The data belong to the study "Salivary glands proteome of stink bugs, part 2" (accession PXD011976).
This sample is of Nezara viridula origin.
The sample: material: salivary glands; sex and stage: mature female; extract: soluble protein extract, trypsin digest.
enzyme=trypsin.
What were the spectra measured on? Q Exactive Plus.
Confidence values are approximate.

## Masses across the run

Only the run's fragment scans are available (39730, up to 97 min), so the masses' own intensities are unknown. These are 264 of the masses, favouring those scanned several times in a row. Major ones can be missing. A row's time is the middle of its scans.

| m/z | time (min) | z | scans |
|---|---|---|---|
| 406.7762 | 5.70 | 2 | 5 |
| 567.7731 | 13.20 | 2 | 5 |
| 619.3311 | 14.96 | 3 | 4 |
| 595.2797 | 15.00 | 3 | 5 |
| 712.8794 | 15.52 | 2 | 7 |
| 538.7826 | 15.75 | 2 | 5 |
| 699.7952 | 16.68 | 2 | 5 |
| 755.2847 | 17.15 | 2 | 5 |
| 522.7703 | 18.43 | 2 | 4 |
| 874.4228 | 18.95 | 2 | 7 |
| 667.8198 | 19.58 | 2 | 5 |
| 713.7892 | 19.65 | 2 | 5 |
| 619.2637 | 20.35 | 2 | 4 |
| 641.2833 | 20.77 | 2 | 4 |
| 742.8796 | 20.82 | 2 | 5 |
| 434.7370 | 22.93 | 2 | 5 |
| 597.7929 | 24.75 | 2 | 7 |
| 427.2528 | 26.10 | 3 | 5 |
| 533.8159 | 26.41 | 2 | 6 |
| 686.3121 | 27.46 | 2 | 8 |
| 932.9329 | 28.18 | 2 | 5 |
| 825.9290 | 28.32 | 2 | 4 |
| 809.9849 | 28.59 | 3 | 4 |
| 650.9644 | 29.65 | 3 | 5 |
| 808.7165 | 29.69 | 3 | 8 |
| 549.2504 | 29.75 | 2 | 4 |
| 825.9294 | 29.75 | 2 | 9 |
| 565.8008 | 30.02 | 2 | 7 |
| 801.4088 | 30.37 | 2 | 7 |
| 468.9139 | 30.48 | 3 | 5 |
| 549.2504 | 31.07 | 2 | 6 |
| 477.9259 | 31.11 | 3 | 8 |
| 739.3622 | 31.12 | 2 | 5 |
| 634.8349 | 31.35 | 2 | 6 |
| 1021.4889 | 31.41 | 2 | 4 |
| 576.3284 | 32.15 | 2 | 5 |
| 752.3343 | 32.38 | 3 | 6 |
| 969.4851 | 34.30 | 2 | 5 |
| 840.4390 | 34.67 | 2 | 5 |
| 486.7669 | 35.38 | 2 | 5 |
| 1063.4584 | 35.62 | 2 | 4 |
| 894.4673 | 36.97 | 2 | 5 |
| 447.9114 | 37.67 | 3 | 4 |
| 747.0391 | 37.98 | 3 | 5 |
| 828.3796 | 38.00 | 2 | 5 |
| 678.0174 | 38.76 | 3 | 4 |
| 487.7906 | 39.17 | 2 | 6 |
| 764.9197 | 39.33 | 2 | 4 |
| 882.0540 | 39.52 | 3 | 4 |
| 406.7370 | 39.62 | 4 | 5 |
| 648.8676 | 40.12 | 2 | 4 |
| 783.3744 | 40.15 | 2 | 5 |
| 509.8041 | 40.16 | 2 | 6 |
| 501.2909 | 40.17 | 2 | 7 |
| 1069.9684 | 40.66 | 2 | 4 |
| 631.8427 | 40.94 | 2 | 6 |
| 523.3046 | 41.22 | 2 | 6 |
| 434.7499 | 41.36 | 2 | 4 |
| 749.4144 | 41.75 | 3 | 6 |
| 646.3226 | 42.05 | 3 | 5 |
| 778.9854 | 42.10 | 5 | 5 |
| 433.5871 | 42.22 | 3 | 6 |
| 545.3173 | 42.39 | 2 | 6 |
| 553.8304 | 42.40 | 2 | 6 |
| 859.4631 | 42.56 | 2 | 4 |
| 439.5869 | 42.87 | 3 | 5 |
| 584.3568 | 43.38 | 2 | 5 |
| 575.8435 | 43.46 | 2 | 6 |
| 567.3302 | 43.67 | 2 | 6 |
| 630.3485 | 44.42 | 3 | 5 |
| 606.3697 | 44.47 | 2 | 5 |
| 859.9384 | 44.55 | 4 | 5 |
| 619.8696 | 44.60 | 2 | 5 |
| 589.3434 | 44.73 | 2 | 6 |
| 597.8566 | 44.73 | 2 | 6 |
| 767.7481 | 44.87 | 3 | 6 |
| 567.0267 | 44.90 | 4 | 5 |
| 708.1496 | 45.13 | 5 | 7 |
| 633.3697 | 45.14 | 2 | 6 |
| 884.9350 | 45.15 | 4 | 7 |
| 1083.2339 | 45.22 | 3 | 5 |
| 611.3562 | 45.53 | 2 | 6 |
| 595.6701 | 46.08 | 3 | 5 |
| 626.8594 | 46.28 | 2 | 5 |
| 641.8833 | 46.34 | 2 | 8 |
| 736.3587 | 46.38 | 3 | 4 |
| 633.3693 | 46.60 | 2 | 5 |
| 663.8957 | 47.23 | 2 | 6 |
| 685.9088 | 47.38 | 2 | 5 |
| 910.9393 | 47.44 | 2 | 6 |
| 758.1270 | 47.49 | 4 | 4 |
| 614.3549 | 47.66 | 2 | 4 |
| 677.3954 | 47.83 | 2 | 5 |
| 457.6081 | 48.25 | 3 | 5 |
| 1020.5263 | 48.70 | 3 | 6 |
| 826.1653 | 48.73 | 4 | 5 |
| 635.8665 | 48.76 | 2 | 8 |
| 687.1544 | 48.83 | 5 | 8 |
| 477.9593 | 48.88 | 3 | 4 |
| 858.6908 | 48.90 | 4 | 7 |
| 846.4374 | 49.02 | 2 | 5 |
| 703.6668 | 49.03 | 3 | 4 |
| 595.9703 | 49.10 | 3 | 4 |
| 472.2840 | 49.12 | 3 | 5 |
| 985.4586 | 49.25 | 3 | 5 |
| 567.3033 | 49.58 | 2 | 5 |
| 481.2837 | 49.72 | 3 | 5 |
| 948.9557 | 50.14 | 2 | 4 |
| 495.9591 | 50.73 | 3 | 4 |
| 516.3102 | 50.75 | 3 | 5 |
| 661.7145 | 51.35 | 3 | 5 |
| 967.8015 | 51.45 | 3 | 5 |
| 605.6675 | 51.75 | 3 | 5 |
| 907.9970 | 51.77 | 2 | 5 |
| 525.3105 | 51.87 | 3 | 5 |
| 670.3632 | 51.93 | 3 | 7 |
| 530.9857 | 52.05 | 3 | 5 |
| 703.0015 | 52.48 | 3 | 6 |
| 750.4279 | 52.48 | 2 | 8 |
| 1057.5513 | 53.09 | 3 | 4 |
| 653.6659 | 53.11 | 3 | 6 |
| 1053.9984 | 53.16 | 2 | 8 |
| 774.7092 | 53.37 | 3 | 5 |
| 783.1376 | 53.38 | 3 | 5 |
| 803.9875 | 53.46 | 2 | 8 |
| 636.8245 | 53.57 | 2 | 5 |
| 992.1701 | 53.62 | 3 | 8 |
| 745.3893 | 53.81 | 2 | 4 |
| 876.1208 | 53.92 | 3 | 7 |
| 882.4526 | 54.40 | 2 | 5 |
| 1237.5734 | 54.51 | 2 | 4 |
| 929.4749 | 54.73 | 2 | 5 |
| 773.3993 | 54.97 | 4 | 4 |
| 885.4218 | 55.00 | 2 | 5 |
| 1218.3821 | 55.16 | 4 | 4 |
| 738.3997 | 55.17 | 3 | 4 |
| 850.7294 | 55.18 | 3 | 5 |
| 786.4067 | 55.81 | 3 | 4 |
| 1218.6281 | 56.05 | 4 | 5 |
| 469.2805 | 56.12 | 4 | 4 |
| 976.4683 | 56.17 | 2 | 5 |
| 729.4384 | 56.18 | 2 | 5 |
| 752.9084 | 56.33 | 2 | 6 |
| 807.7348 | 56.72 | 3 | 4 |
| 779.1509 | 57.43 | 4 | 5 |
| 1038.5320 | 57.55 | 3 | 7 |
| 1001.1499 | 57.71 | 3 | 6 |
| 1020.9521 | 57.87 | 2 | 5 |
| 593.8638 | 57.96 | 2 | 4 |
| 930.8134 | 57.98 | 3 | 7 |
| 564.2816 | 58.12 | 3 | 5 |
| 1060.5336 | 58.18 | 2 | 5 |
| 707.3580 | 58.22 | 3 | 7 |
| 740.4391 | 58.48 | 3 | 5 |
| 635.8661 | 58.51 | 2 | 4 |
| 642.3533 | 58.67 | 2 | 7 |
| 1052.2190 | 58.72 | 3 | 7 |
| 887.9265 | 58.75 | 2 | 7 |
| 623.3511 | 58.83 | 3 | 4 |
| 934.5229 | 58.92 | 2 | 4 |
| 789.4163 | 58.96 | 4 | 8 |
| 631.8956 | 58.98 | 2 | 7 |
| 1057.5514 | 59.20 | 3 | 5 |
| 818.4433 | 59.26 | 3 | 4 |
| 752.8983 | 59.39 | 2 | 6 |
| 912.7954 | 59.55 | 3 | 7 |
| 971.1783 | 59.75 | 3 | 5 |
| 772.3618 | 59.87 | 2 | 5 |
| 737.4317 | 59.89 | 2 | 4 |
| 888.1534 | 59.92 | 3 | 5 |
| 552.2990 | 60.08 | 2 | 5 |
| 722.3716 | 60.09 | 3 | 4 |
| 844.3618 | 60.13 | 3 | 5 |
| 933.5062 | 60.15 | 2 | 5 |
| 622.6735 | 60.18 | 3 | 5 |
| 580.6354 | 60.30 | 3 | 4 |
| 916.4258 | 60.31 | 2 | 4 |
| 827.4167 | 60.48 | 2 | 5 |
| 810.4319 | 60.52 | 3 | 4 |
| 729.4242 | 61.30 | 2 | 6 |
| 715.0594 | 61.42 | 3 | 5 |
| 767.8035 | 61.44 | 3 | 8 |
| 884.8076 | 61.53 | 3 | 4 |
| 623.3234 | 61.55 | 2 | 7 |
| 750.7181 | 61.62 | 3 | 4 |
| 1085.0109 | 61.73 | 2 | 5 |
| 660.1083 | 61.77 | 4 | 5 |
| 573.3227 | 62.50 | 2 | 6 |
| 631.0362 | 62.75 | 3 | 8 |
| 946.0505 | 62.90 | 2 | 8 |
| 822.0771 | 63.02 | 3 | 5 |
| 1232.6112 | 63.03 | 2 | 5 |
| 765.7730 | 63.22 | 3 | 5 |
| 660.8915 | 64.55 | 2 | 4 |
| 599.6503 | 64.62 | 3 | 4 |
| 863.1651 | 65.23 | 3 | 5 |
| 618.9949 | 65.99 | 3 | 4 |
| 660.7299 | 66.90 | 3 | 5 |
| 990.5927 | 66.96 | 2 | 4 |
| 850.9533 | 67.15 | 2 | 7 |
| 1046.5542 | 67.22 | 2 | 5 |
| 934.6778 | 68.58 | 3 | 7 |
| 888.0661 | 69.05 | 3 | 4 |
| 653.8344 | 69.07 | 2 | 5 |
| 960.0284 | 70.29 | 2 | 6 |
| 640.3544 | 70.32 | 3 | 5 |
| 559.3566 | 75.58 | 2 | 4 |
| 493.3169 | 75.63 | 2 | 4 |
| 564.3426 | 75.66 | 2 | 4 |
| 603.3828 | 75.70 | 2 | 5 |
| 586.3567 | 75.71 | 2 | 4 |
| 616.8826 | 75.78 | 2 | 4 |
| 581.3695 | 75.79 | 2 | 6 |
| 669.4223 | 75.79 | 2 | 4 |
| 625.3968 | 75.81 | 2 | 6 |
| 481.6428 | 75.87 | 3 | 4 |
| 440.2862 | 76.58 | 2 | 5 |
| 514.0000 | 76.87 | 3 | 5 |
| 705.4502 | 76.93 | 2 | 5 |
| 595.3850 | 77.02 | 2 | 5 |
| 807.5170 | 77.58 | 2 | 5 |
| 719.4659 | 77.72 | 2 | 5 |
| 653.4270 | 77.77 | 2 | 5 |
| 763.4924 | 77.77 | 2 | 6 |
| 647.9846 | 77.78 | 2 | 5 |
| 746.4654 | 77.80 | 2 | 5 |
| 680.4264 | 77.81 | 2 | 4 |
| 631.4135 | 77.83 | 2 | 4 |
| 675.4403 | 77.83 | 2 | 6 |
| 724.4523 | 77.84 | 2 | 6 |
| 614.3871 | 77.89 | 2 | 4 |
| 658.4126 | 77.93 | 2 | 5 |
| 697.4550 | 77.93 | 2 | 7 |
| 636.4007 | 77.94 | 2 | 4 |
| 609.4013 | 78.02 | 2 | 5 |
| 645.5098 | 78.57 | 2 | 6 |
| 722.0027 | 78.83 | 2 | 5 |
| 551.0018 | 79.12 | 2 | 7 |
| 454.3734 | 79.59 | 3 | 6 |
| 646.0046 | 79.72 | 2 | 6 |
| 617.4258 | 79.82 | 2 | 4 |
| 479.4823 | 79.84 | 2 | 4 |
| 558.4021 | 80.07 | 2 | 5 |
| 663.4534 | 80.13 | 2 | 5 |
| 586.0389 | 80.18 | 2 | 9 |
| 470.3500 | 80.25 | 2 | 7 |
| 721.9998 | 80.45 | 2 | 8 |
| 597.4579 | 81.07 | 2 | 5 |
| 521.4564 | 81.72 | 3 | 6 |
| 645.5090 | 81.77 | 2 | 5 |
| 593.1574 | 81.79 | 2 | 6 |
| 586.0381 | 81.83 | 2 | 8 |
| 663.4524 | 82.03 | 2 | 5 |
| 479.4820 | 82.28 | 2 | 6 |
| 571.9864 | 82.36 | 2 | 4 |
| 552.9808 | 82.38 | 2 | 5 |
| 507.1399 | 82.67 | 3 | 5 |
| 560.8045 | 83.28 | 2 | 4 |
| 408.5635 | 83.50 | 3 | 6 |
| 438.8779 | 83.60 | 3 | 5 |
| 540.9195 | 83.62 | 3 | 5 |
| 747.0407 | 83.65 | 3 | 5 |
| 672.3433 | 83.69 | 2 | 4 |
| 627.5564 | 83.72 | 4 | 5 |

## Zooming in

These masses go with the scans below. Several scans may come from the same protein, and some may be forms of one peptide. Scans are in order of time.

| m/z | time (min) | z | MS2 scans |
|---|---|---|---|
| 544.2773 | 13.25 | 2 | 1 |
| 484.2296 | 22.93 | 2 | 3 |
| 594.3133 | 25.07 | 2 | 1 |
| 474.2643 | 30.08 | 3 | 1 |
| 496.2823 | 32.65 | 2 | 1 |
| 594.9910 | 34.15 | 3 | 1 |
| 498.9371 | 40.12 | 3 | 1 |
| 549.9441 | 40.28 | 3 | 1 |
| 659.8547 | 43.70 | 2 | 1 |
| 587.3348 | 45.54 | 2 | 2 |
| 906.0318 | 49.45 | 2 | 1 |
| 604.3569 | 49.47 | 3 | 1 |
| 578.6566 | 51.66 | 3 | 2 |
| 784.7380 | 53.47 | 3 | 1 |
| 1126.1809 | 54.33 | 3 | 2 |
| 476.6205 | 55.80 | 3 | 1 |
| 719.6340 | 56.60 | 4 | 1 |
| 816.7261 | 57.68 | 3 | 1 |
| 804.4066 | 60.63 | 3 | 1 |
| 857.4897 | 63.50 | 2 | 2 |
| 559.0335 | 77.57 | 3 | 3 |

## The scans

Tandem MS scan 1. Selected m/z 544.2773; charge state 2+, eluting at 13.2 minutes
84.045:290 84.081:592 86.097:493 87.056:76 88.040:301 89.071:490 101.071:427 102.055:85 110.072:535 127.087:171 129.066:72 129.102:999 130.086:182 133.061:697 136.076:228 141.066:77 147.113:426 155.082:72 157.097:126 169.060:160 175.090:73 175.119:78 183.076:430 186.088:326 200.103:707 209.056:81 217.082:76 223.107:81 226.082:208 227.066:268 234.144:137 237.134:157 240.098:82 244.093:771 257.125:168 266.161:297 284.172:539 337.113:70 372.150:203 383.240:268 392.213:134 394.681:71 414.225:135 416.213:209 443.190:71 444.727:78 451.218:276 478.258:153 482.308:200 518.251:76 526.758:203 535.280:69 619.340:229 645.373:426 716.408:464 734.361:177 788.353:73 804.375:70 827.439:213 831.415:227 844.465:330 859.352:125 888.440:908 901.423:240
Interpreted peaks: y1-18 129.102 | b2 244.093 | immonium K-17 84.081 | y2 284.172 | immonium H 110.072 | y6 716.408 | immonium Q 101.071 | y5 645.373 | y1 147.113 | y7 844.465 | a1 88.040 | y2-18 266.161 | immonium Q-17 84.045 | b2-17 227.066 | y3 383.240 | immonium Y 136.076 | y7-17 827.439 | b2-18 226.082 | b3 372.150 | y4 482.308 | y1-17 130.086 | y8-17^2 478.258 | y7-17^2 414.225 | b4 443.190 | precursor-18^2 535.280
Rank 1: DQQAYVVHK (fairly confident)
From: Importin N-terminal domain-containing protein (NEZAVI_LOCUS1864, A0A9P0H2X1)

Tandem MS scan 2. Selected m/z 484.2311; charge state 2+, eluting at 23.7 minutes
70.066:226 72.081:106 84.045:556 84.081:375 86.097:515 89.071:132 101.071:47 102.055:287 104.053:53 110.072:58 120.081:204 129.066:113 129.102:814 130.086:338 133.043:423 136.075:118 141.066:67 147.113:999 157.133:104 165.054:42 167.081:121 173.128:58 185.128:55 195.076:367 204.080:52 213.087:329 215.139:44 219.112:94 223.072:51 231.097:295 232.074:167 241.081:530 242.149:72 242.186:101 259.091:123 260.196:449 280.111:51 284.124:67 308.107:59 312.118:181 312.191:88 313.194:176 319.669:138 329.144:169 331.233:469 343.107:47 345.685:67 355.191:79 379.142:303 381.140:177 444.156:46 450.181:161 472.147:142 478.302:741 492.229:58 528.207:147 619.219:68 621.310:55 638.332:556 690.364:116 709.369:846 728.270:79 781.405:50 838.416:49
Interpreted peaks: y1 147.113 | y6 709.369 | y1-18 129.102 | y4 478.302 | immonium E-18 84.045 | y5 638.332 | b2-18 241.081 | immonium L/I 86.097 | y3 331.233 | y2 260.196 | immonium C(cam) 133.043 | immonium K-17 84.081 | y1-17 130.086 | internal AC[+57.0215]F 379.142 | a2 231.097 | a1 102.055 | immonium F 120.081 | b3-18 312.118 | internal AC[+57.0215] 232.074 | internal AC[+57.0215]FA 450.181 | b4-18 472.147 | y5^2 319.669 | b2 259.091 | internal AL-28 157.133 | y2-18 242.186 | internal FA 219.112 | y6^2 355.191 | b5-18 619.219 | internal C[+57.0215]F 308.107 | internal C[+57.0215]FAL 492.229 | internal AL 185.128 | y5-17 621.310 | internal AC[+57.0215]-28 204.080 | internal C[+57.0215]F-28 280.111 | y7 838.416
Rank 1: EEAC[+57.0215]FALK (confident)
From: Importin N-terminal domain-containing protein (NEZAVI_LOCUS1864, A0A9P0H2X1)

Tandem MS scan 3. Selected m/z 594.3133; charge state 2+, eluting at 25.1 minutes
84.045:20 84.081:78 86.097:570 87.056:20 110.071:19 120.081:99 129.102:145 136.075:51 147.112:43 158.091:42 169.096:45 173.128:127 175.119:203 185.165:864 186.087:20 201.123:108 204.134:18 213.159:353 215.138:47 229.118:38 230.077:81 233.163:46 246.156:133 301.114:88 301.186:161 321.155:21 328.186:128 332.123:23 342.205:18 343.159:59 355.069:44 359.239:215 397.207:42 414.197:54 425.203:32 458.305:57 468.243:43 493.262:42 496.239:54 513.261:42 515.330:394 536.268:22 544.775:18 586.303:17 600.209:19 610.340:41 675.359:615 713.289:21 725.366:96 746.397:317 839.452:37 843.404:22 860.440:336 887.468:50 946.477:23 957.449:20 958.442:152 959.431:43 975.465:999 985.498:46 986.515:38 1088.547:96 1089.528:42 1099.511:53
Interpreted peaks: y9 975.465 | a2 185.165 | y6 675.359 | immonium L/I 86.097 | y5 515.330 | b2 213.159 | y8 860.440 | y7 746.397 | y3 359.239 | y1 175.119 | y9-17 958.442 | y2 246.156 | b3 328.186 | internal LD-28 201.123 | y10 1088.547 | internal DNA 301.114 | internal DN 230.077 | internal LDN 343.159 | y4 458.305 | internal LDNA 414.197 | b5-17 496.239 | y1-17 158.091 | b5 513.261 | internal LD 229.118 | b4-17 425.203 | y10-17^2 536.268 | b7-17 713.289 | immonium N 87.056 | y9-18 957.449 | internal NA 186.087 | y10^2 544.775
Rank 1: VLDNAC[+57.0215]GVLAR (confident)
From: Importin N-terminal domain-containing protein (NEZAVI_LOCUS1864, A0A9P0H2X1)

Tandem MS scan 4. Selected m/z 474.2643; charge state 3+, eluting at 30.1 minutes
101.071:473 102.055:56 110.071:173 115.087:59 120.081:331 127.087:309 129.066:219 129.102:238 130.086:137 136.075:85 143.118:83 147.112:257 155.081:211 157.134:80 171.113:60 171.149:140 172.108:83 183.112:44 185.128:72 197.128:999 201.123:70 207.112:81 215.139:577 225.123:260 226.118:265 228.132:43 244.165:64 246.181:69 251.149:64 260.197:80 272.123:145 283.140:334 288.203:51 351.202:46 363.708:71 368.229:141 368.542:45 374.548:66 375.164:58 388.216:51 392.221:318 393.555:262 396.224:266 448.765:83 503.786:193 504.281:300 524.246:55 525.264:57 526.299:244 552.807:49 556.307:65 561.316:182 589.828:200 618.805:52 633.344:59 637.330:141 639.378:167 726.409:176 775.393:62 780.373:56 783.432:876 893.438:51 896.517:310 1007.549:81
Interpreted peaks: y7 783.432 | a2 215.139 | immonium Q 101.071 | internal GPQ 283.140 | y7^2 392.221 | y8 896.517 | internal GP-28 127.087 | y9-17^2 504.281 | internal IGPQ 396.224 | internal PQ 226.118 | y11^3 393.555 | b2-18 225.123 | y1 147.112 | y4 526.299 | y1-18 129.102 | internal GP 155.081 | y11^2 589.828 | y9-18^2 503.786 | y10^2 561.316 | y6 726.409 | immonium H 110.071 | y5 639.378 | y1-17 130.086 | internal IG-28 143.118 | y8^2 448.765 | y9-17 1007.549 | y2 260.197 | y6^2 363.708 | internal SI 201.123 | y10^3 374.548 | internal HI 251.149 | internal IG 171.113 | b5 525.264 | a1 102.055 | y10-17^2 552.807 | internal SI-18 183.112
Rank 1: EIGPQIGSIEHIK (confident)
From: Importin N-terminal domain-containing protein (NEZAVI_LOCUS1864, A0A9P0H2X1)

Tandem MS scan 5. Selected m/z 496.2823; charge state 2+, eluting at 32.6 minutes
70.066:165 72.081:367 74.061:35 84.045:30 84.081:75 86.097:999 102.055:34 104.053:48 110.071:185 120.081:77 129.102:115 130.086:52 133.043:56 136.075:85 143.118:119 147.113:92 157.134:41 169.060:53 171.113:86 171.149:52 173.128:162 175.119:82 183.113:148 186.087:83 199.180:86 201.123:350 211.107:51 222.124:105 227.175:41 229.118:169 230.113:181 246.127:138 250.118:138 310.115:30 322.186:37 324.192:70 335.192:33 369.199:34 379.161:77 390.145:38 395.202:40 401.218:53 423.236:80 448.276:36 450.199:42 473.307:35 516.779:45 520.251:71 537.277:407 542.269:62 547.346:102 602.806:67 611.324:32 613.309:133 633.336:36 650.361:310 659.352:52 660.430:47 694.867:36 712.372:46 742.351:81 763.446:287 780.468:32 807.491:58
Interpreted peaks: immonium L/I 86.097 | y4 537.277 | immonium V 72.081 | a2 201.123 | y5 650.361 | y6 763.446 | b2 229.118 | internal LL-28 199.180 | y1 175.119 | y3 423.236 | immonium F 120.081 | y4-17 520.251 | b3-18 324.192 | b2-18 211.107 | internal LL 227.175 | y2 322.186 | y5-17 633.336 | immonium T 74.061 | a1 102.055 | immonium E-18 84.045
Rank 1: EVLLNTFR (confident)
From: Importin N-terminal domain-containing protein (NEZAVI_LOCUS1864, A0A9P0H2X1)

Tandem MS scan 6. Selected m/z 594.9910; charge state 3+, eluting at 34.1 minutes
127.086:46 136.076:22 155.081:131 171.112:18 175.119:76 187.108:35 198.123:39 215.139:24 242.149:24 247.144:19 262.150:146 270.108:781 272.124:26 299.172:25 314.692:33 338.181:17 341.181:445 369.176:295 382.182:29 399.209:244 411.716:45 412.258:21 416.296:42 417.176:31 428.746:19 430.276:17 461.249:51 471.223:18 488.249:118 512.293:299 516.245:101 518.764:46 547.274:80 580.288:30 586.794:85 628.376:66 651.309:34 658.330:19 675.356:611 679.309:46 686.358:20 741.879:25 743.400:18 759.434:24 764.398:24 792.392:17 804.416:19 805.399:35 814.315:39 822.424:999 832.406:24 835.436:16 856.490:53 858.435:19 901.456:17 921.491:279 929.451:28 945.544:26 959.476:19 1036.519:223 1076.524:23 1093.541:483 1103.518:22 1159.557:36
Interpreted peaks: y5 628.376 | y3 416.296 | y10 1159.557 | y5^2 314.692 | y10^2 580.288 | y13-17^2 741.879 | b4 412.258 | y12^2 686.358 | y8 959.476 | y7 858.435 | b2 171.112 | y6 743.400 | y15^2 835.436
Rank 1: LGIQLVAETDDPDIRK (fairly confident)
From: Importin N-terminal domain-containing protein (NEZAVI_LOCUS1864, A0A9P0H2X1)

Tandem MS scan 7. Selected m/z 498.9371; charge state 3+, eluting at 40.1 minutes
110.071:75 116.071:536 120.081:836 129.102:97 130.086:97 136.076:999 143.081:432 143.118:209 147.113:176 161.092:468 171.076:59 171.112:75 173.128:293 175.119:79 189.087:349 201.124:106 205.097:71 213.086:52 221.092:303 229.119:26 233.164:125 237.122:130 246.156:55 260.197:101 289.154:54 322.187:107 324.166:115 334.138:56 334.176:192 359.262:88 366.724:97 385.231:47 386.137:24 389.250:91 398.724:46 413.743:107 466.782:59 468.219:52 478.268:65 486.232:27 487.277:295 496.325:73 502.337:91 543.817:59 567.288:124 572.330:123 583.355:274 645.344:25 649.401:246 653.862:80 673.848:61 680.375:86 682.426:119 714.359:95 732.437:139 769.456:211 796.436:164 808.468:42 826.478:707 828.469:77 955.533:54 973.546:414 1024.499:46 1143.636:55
Interpreted peaks: immonium Y 136.076 | immonium F 120.081 | y8 826.478 | a2 161.092 | y9 973.546 | b2 189.087 | internal YG 221.092 | y9^2 487.277 | y5 583.355 | y7 769.456 | internal GL-28 143.118 | internal YGL 334.176 | y1 147.113 | y11^2 572.330 | y6 682.426 | internal VSH 324.166 | y8^2 413.743 | y2 260.197 | y1-17 130.086 | y1-18 129.102 | y3 359.262 | y12^2 653.862 | internal GL 171.112 | immonium H 110.071 | y4 496.325 | internal FG 205.097 | y9-18^2 478.268 | b2-18 171.076 | y10^2 543.817 | b3-18 334.138 | y9-18 955.533 | y7^2 385.231 | y8-18 808.468 | y12-17^2 645.344
Rank 1: STYGLFGSVSHVLK (confident)
From: Importin N-terminal domain-containing protein (NEZAVI_LOCUS1864, A0A9P0H2X1)

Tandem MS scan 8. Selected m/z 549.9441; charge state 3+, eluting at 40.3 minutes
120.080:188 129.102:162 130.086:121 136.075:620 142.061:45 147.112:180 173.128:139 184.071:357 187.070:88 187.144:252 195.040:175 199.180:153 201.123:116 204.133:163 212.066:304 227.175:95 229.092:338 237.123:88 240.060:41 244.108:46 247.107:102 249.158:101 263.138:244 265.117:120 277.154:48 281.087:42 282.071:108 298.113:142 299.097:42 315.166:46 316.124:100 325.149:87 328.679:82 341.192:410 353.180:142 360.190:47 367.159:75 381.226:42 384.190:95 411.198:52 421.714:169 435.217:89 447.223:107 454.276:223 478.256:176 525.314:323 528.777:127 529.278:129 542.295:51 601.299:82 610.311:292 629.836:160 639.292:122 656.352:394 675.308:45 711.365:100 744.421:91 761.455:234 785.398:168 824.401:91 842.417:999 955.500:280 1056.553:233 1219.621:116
Interpreted peaks: y8 842.417 | immonium Y 136.075 | y3 341.192 | y6 656.352 | b2 229.092 | y5 525.314 | b2-17 212.066 | y11^2 610.311 | y9 955.500 | y10 1056.553 | y4 454.276 | y1 147.112 | y9^2 478.256 | y8^2 421.714 | y7 785.398 | y2 204.133 | y1-18 129.102 | b3-18 298.113 | internal SL-28 173.128 | y10^2+i 529.278 | y10^2 528.777 | y1-17 130.086 | internal YT 265.117 | internal SL 201.123 | y11 1219.621 | internal YT-18 247.107 | internal LY-28 249.158 | b3 316.124 | y8-18 824.401 | internal GE 187.070 | internal YT-28 237.123 | y11-18^2 601.299 | y6^2 328.679 | b4-18 411.198 | internal LY 277.154 | internal NSL 315.166 | b6-18 675.308 | b3-17 299.097
Rank 1: NNSLYTIGEMALHGK (confident)
From: Importin N-terminal domain-containing protein (NEZAVI_LOCUS1864, A0A9P0H2X1)

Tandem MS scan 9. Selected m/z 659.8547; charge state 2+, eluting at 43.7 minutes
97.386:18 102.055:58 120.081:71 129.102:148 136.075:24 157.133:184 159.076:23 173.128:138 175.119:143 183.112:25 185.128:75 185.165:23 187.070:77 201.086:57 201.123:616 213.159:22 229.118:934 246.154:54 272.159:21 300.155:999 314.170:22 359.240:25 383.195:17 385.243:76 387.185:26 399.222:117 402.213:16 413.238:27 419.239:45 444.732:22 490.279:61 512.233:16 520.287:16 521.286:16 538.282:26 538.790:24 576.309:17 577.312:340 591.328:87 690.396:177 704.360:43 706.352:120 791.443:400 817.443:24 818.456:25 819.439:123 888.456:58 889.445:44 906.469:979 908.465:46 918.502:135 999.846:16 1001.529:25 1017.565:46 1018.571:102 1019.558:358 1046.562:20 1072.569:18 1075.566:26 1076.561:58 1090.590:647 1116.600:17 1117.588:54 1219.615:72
Interpreted peaks: b3 300.155 | y8 906.469 | b2 229.118 | y10 1090.590 | a2 201.123 | y7 791.443 | y9 1019.558 | y5 577.312 | internal AI-28 157.133 | y6 690.396 | y1 175.119 | a4 385.243 | internal AI 185.128 | y4 490.279 | immonium E 102.055 | y8-18 888.456 | internal EA 201.086 | y2 246.154 | y8-17 889.445 | b4 413.238 | y3 359.240 | internal EAI 314.170 | y8-18^2 444.732 | a3 272.159
Rank 1: VEAIDTLSMLAR (confident)
From: Importin N-terminal domain-containing protein (NEZAVI_LOCUS1864, A0A9P0H2X1)

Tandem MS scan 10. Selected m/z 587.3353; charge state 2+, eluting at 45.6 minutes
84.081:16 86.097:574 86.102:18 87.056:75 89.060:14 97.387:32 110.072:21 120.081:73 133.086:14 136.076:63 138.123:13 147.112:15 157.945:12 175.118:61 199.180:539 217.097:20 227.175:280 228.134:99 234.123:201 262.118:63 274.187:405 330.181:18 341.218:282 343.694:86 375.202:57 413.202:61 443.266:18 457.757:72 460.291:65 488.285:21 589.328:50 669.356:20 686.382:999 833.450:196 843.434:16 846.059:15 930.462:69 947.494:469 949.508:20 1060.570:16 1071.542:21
Interpreted peaks: y6 686.382 | immonium L/I 86.097 | a2 199.180 | y8 947.494 | y2 274.187 | b3 341.218 | b2 227.175 | internal NF-28 234.123 | y7 833.450 | internal LN 228.134 | y6^2 343.694 | immonium N 87.056 | immonium F 120.081 | y8-17 930.462 | a4 460.291 | internal NF 262.118 | internal PSLD 413.202 | y1 175.118 | internal LNF 375.202 | y5 589.328 | b4 488.285 | y6-17 669.356 | y9 1060.570
Rank 1: LLNFPSLDVR (confident)
From: Importin N-terminal domain-containing protein (NEZAVI_LOCUS1864, A0A9P0H2X1)

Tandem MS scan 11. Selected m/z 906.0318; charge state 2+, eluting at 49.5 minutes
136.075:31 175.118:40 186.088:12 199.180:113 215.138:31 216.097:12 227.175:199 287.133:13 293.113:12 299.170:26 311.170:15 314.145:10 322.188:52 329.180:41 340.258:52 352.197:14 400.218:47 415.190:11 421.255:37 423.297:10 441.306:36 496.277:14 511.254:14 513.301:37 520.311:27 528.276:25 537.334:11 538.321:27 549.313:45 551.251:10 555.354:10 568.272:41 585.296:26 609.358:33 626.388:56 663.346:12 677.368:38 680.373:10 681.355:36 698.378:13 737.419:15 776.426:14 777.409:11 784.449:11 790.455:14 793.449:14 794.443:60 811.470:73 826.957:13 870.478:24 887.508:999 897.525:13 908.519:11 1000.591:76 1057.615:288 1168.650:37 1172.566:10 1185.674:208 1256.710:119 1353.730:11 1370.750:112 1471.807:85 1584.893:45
Interpreted peaks: y7 887.508 | y9 1057.615 | y10 1185.674 | b2 227.175 | y11 1256.710 | a2 199.180 | y12 1370.750 | y13 1471.807 | y8 1000.591 | b8 811.470 | b8-17 794.443 | b6 626.388 | y2 322.188 | b3 340.258 | internal LTNA 400.218 | y14 1584.893 | y4 549.313 | internal LTN 329.180 | y1 175.118 | y5 677.368 | y3 421.255 | y10-17 1168.650 | b4 441.306 | b6-17 609.358 | internal LT 215.138 | b5-17 538.321 | internal QGI 299.170 | y7-17 870.478 | internal LTN-18 311.170 | b7-17 737.419 | b8-18 793.449 | y6 790.455 | internal TNA 287.133 | precursor-17^2 897.525 | internal TN 216.097 | internal NA 186.088 | b5-18 537.334 | internal TNAQ 415.190 | y12-17 1353.730 | b4-18 423.297 | b5 555.354 | internal NAQ 314.145
Rank 1: LILTNAQGIPLQQVFR (confident)
From: Importin N-terminal domain-containing protein (NEZAVI_LOCUS1864, A0A9P0H2X1)

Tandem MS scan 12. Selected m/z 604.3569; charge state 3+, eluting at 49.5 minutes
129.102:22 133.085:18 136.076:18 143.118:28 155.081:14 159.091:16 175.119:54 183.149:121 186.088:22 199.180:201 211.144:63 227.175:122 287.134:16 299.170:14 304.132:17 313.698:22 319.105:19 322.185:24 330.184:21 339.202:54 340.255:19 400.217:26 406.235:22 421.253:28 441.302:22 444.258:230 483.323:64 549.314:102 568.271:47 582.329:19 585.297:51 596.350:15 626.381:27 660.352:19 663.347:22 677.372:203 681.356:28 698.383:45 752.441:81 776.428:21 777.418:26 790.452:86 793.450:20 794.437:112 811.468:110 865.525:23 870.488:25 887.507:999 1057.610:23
The same neutral mass as scan 11, in a different charge state and at about the same time. The peaks in common include scan 11's y1, y2, y3, y4, y5, y6, y7 and y9.
Interpreted peaks: y7 887.507 | y7^2 444.258 | y5 677.372 | a2 199.180 | b2 227.175 | internal IP-28 183.149 | b8-17 794.437 | b8 811.468 | y4 549.314 | y6 790.452 | internal IP 211.144 | internal PLQ 339.202 | y1 175.119 | y3 421.253 | b6 626.381 | internal LTNA 400.217 | y7-17 870.488 | y2 322.185 | y9 1057.610 | internal NA 186.088 | b4 441.302 | b8-18 793.450 | y5-17 660.352 | b3 340.255 | internal TNA 287.134 | internal QGI 299.170
Rank 1: LILTNAQGIPLQQVFR (confident)
From: Importin N-terminal domain-containing protein (NEZAVI_LOCUS1864, A0A9P0H2X1)

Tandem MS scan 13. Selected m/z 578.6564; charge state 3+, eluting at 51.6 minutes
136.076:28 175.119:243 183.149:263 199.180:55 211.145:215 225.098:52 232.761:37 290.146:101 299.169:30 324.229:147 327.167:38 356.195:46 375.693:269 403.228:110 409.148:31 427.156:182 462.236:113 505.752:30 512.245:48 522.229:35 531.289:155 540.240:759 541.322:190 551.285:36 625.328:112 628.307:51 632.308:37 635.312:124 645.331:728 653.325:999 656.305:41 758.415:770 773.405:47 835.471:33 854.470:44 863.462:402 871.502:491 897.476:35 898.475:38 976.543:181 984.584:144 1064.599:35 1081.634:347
Interpreted peaks: b6 653.325 | y6 758.415 | b5 540.240 | y5 645.331 | y7 871.502 | b8 863.462 | y9 1081.634 | b7^2 375.693 | internal LP-28 183.149 | y1 175.119 | internal LP 211.145 | y9^2 541.322 | b4 427.156 | b9 976.543 | y4 531.289 | internal ILP 324.229 | y8 984.584 | b6-18 635.312 | a6 625.328 | y3 403.228 | y2 290.146 | b2 225.098 | y5-17 628.307 | a5 512.245 | internal INQ 356.195 | y7-17 854.470 | b6^2 327.167 | b5-18 522.229 | y9-17 1064.599 | a8 835.471 | b4-18 409.148
Rank 1: HSSDILPLLINQLDR (confident)
From: Importin N-terminal domain-containing protein (NEZAVI_LOCUS1864, A0A9P0H2X1)

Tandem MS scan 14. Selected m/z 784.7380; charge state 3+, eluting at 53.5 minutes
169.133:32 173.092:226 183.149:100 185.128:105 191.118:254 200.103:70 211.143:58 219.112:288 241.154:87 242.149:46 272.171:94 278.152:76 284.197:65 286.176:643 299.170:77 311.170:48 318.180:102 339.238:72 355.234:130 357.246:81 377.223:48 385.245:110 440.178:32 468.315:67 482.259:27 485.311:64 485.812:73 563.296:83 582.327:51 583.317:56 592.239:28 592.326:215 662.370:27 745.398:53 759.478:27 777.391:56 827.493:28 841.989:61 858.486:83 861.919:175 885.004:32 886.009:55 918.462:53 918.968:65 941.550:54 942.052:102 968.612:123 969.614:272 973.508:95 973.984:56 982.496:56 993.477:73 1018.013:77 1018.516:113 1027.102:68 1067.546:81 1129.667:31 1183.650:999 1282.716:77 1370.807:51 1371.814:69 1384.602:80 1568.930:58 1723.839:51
Interpreted peaks: b2 219.112 | a2 191.118 | y14^2 861.919 | y17^2+i 1018.516 | b3 318.180 | y4 563.296 | y18^2 1067.546 | y11 1384.602 | internal VAQ 299.170 | y17^2 1018.013 | y2 278.152 | y8 993.477 | internal PLK 339.238 | y15^2+i 918.968 | y16^2 982.496 | y6 777.391 | y16-17^2 973.984 | y15^2 918.462 | y3 377.223 | y5 662.370
Rank 1: AFVAQLPLKEDFSEDVWVMK (confident)
From: Importin N-terminal domain-containing protein (NEZAVI_LOCUS1864, A0A9P0H2X1)

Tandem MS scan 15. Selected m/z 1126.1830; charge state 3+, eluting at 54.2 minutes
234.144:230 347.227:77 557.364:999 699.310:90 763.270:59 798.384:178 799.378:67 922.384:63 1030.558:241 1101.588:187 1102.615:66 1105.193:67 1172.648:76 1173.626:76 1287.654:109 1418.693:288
Interpreted peaks: y5 557.364 | y13 1418.693 | y9 1030.558 | y2 234.144 | y10 1101.588 | b7 798.384 | y12 1287.654 | b6 699.310 | y3 347.227
Rank 1: TESHLMVGAGDDEATESEVMDAAC[+57.0215]DVVPLLSK (fairly confident)
From: Importin N-terminal domain-containing protein (NEZAVI_LOCUS1864, A0A9P0H2X1)

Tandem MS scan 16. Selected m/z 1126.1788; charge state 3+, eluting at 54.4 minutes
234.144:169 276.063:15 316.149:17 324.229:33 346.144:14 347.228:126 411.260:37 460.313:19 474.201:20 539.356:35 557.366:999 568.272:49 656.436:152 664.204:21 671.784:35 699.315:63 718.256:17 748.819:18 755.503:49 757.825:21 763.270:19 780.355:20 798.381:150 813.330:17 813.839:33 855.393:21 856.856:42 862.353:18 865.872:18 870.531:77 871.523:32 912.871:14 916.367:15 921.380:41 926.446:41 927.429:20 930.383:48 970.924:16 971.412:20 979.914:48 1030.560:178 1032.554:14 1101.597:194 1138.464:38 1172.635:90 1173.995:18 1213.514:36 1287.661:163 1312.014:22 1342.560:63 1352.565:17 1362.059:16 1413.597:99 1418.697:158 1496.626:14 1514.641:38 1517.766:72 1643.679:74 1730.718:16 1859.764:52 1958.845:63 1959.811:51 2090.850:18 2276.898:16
The same precursor as scan 15 and at about the same time. Shared peaks include that scan's b7, y2, y3, y5, y9, y10, y12 and y13.
Interpreted peaks: y5 557.366 | y10 1101.597 | y9 1030.560 | y2 234.144 | y12 1287.661 | y13 1418.697 | y6 656.436 | b7 798.381 | y3 347.228 | b14 1413.597 | y11 1172.635 | y8 870.531 | b16 1643.679 | y14 1517.766 | b13 1342.560 | b6 699.315 | b19 1958.845 | b18 1859.764 | b5 568.272 | y7 755.503 | b19^2 979.914 | b18^2 930.383 | b17-18^2 856.856 | b9 926.446 | b18-18^2 921.380 | b22^2 1138.464 | b15 1514.641 | internal PLLS 411.260 | b12 1213.514 | b13^2 671.784 | y5-18 539.356 | internal PLL 324.229 | b8 855.393 | b15^2 757.825 | internal C[+57.0215]DVV 474.201 | y4 460.313 | b23^2 1173.995 | b17^2 865.872 | b15-18^2 748.819 | internal SEV 316.149 | b17 1730.718 | b19-18^2 970.924 | internal C[+57.0215]D 276.063 | b15-18 1496.626 | internal VMD 346.144
Rank 1: TESHLMVGAGDDEATESEVMDAAC[+57.0215]DVVPLLSK (confident)
From: Importin N-terminal domain-containing protein (NEZAVI_LOCUS1864, A0A9P0H2X1)

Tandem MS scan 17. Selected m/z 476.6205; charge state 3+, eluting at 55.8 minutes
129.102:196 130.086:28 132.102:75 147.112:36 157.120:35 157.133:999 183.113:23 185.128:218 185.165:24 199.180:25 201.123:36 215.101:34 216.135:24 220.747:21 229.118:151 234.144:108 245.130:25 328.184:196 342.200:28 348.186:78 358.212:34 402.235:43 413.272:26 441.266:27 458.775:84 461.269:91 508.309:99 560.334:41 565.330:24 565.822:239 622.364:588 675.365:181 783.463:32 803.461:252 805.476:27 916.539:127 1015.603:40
Interpreted peaks: a2 157.133 | y11^2 622.364 | y7 803.461 | y10^2 565.822 | b2 185.128 | y1-18 129.102 | internal IDV 328.184 | y6 675.365 | internal ID 229.118 | y8 916.539 | y2 234.144 | y9^2 508.309 | y4 461.269 | y8^2 458.775 | y3 348.186 | y7^2 402.235 | y5 560.334 | y9 1015.603 | internal ID-28 201.123 | y1 147.112 | internal DV 215.101 | y1-17 130.086 | internal IID 342.200 | internal IIDV 441.266 | y2-18 216.135
Rank 1: AIIDVLKDVLNSK (confident)
From: Importin N-terminal domain-containing protein (NEZAVI_LOCUS1864, A0A9P0H2X1)

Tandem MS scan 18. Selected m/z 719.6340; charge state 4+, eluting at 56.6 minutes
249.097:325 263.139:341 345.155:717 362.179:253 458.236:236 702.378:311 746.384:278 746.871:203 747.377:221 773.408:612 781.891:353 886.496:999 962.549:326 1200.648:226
Interpreted peaks: y8 886.496 | b3-17 345.155 | y7 773.408 | b13^2 781.891 | b2 249.097 | y6 702.378 | b12^2 746.384 | b3 362.179 | y11 1200.648
Rank 1: [-17.0265]-QHIYQHYPTILNALSQVLASENKPK (fairly confident)
From: Importin N-terminal domain-containing protein (NEZAVI_LOCUS1864, A0A9P0H2X1)

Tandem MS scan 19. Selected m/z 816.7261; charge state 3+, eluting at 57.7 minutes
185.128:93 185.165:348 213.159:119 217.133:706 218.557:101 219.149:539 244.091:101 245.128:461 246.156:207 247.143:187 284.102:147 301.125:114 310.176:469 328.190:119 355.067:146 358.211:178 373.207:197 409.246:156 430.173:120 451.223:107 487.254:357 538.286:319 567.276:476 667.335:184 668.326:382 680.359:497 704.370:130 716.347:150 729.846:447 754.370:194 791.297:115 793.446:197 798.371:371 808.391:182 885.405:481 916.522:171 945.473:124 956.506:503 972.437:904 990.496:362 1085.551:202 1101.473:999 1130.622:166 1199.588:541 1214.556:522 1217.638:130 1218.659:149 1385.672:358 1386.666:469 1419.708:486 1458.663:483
Interpreted peaks: y9 1101.473 | y8 972.437 | internal PF-28 217.133 | y10 1214.556 | y12 1458.663 | y7 885.405 | y2 310.176 | internal PF 245.128 | y12^2 729.846 | b7-17 668.326 | y6 798.371 | b10 990.496 | internal PFLE 487.254 | y4 538.286 | b8-18 754.370 | y5 667.335 | internal PFL 358.211 | y3 409.246 | internal EN 244.091 | b2 185.128
Rank 1: IAENTGVSFAPFLESSMEEVYK (confident)
From: Importin N-terminal domain-containing protein (NEZAVI_LOCUS1864, A0A9P0H2X1)
Probable co-eluting peptide: FVWNEYLLSDFAK (2+, m/z 816.41): b2 247.143 | y5 567.276 | y6 680.359 | y7 793.446 | y8 956.506 | y9 1085.551 | y10 1199.588 | y11 1385.672

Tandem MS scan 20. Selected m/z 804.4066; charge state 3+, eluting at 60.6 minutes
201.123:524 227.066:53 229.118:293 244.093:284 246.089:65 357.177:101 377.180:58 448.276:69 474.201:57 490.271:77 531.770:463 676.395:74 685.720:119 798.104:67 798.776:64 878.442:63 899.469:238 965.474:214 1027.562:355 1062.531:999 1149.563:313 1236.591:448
Interpreted peaks: b9 1062.531 | a2 201.123 | y10^2 531.770 | y12 1236.591 | y11 1149.563 | b2 229.118 | b8 899.469 | y9 965.474 | y6 676.395 | y4 448.276 | internal MN 246.089 | y8 878.442 | internal NVY 377.180 | b4 474.201
Rank 1: DIMNVLNVYLSSPSDSDITSLK (confident)
From: Importin N-terminal domain-containing protein (NEZAVI_LOCUS1864, A0A9P0H2X1)

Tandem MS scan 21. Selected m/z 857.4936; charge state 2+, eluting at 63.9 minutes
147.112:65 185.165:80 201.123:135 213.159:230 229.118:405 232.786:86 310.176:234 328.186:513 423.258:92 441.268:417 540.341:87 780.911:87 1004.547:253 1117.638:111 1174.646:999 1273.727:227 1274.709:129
Interpreted peaks: y10 1174.646 | b3 328.186 | b4 441.268 | b2 229.118 | y8 1004.547 | b3-18 310.176 | internal VL 213.159 | y11 1273.727 | a2 201.123 | y9 1117.638 | b4-18 423.258 | b5 540.341 | internal VL-28 185.165 | y1 147.112
Rank 1: EVVLVGLEC[+57.0215]LQTLLK (confident)
From: Importin N-terminal domain-containing protein (NEZAVI_LOCUS1864, A0A9P0H2X1)

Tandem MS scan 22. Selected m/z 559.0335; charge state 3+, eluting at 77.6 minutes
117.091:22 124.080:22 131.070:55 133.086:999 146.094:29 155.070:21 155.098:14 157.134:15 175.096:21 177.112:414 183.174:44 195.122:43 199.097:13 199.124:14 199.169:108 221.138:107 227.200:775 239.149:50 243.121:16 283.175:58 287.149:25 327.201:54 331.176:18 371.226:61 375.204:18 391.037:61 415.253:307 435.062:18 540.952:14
Interpreted peaks: none made
Rank 1: no reliable match

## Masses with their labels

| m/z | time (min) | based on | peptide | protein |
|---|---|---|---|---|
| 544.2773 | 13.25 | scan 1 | DQQAYVVHK | Importin N-terminal domain-containing protein (A0A9P0H2X1) |
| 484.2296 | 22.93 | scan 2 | EEAC[+57.0215]FALK | Importin N-terminal domain-containing protein (A0A9P0H2X1) |
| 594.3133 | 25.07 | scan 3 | VLDNAC[+57.0215]GVLAR | Importin N-terminal domain-containing protein (A0A9P0H2X1) |
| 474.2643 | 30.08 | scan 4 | EIGPQIGSIEHIK | Importin N-terminal domain-containing protein (A0A9P0H2X1) |
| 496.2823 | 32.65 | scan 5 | EVLLNTFR | Importin N-terminal domain-containing protein (A0A9P0H2X1) |
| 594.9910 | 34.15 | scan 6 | LGIQLVAETDDPDIRK | Importin N-terminal domain-containing protein (A0A9P0H2X1) |
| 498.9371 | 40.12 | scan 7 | STYGLFGSVSHVLK | Importin N-terminal domain-containing protein (A0A9P0H2X1) |
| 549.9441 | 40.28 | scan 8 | NNSLYTIGEMALHGK | Importin N-terminal domain-containing protein (A0A9P0H2X1) |
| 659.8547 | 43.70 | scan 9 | VEAIDTLSMLAR | Importin N-terminal domain-containing protein (A0A9P0H2X1) |
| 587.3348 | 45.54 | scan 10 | LLNFPSLDVR | Importin N-terminal domain-containing protein (A0A9P0H2X1) |
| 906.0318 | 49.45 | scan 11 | LILTNAQGIPLQQVFR | Importin N-terminal domain-containing protein (A0A9P0H2X1) |
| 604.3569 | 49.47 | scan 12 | LILTNAQGIPLQQVFR | Importin N-terminal domain-containing protein (A0A9P0H2X1) |
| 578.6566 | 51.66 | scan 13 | HSSDILPLLINQLDR | Importin N-terminal domain-containing protein (A0A9P0H2X1) |
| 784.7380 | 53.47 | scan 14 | AFVAQLPLKEDFSEDVWVMK | Importin N-terminal domain-containing protein (A0A9P0H2X1) |
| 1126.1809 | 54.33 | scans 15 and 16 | TESHLMVGAGDDEATESEVMDAAC[+57.0215]DVVPLLSK | Importin N-terminal domain-containing protein (A0A9P0H2X1) |
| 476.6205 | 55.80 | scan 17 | AIIDVLKDVLNSK | Importin N-terminal domain-containing protein (A0A9P0H2X1) |
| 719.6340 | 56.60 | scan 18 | [-17.0265]-QHIYQHYPTILNALSQVLASENKPK | Importin N-terminal domain-containing protein (A0A9P0H2X1) |
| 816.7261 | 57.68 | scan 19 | IAENTGVSFAPFLESSMEEVYK | Importin N-terminal domain-containing protein (A0A9P0H2X1) |
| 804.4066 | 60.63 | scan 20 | DIMNVLNVYLSSPSDSDITSLK | Importin N-terminal domain-containing protein (A0A9P0H2X1) |
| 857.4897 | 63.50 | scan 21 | EVVLVGLEC[+57.0215]LQTLLK | Importin N-terminal domain-containing protein (A0A9P0H2X1) |
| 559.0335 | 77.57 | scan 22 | probably an ethoxylated polymer, in a series 44.026 Da apart in neutral mass | - |

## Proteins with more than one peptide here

- Scans 1, 2, 3, 4, 5, 6, 7, 8, 9, 10, 11, 12, 13, 14, 15, 16, 17, 18, 19, 20 and 21: 19 peptides of Importin N-terminal domain-containing protein (NEZAVI_LOCUS1864, A0A9P0H2X1). These scans cover residues 425-439, 520-553, 570-599, 619-627, 663-670, 672-703, 754-781, 783-827, 912-998 and 1037-1044 of its 1077 residues.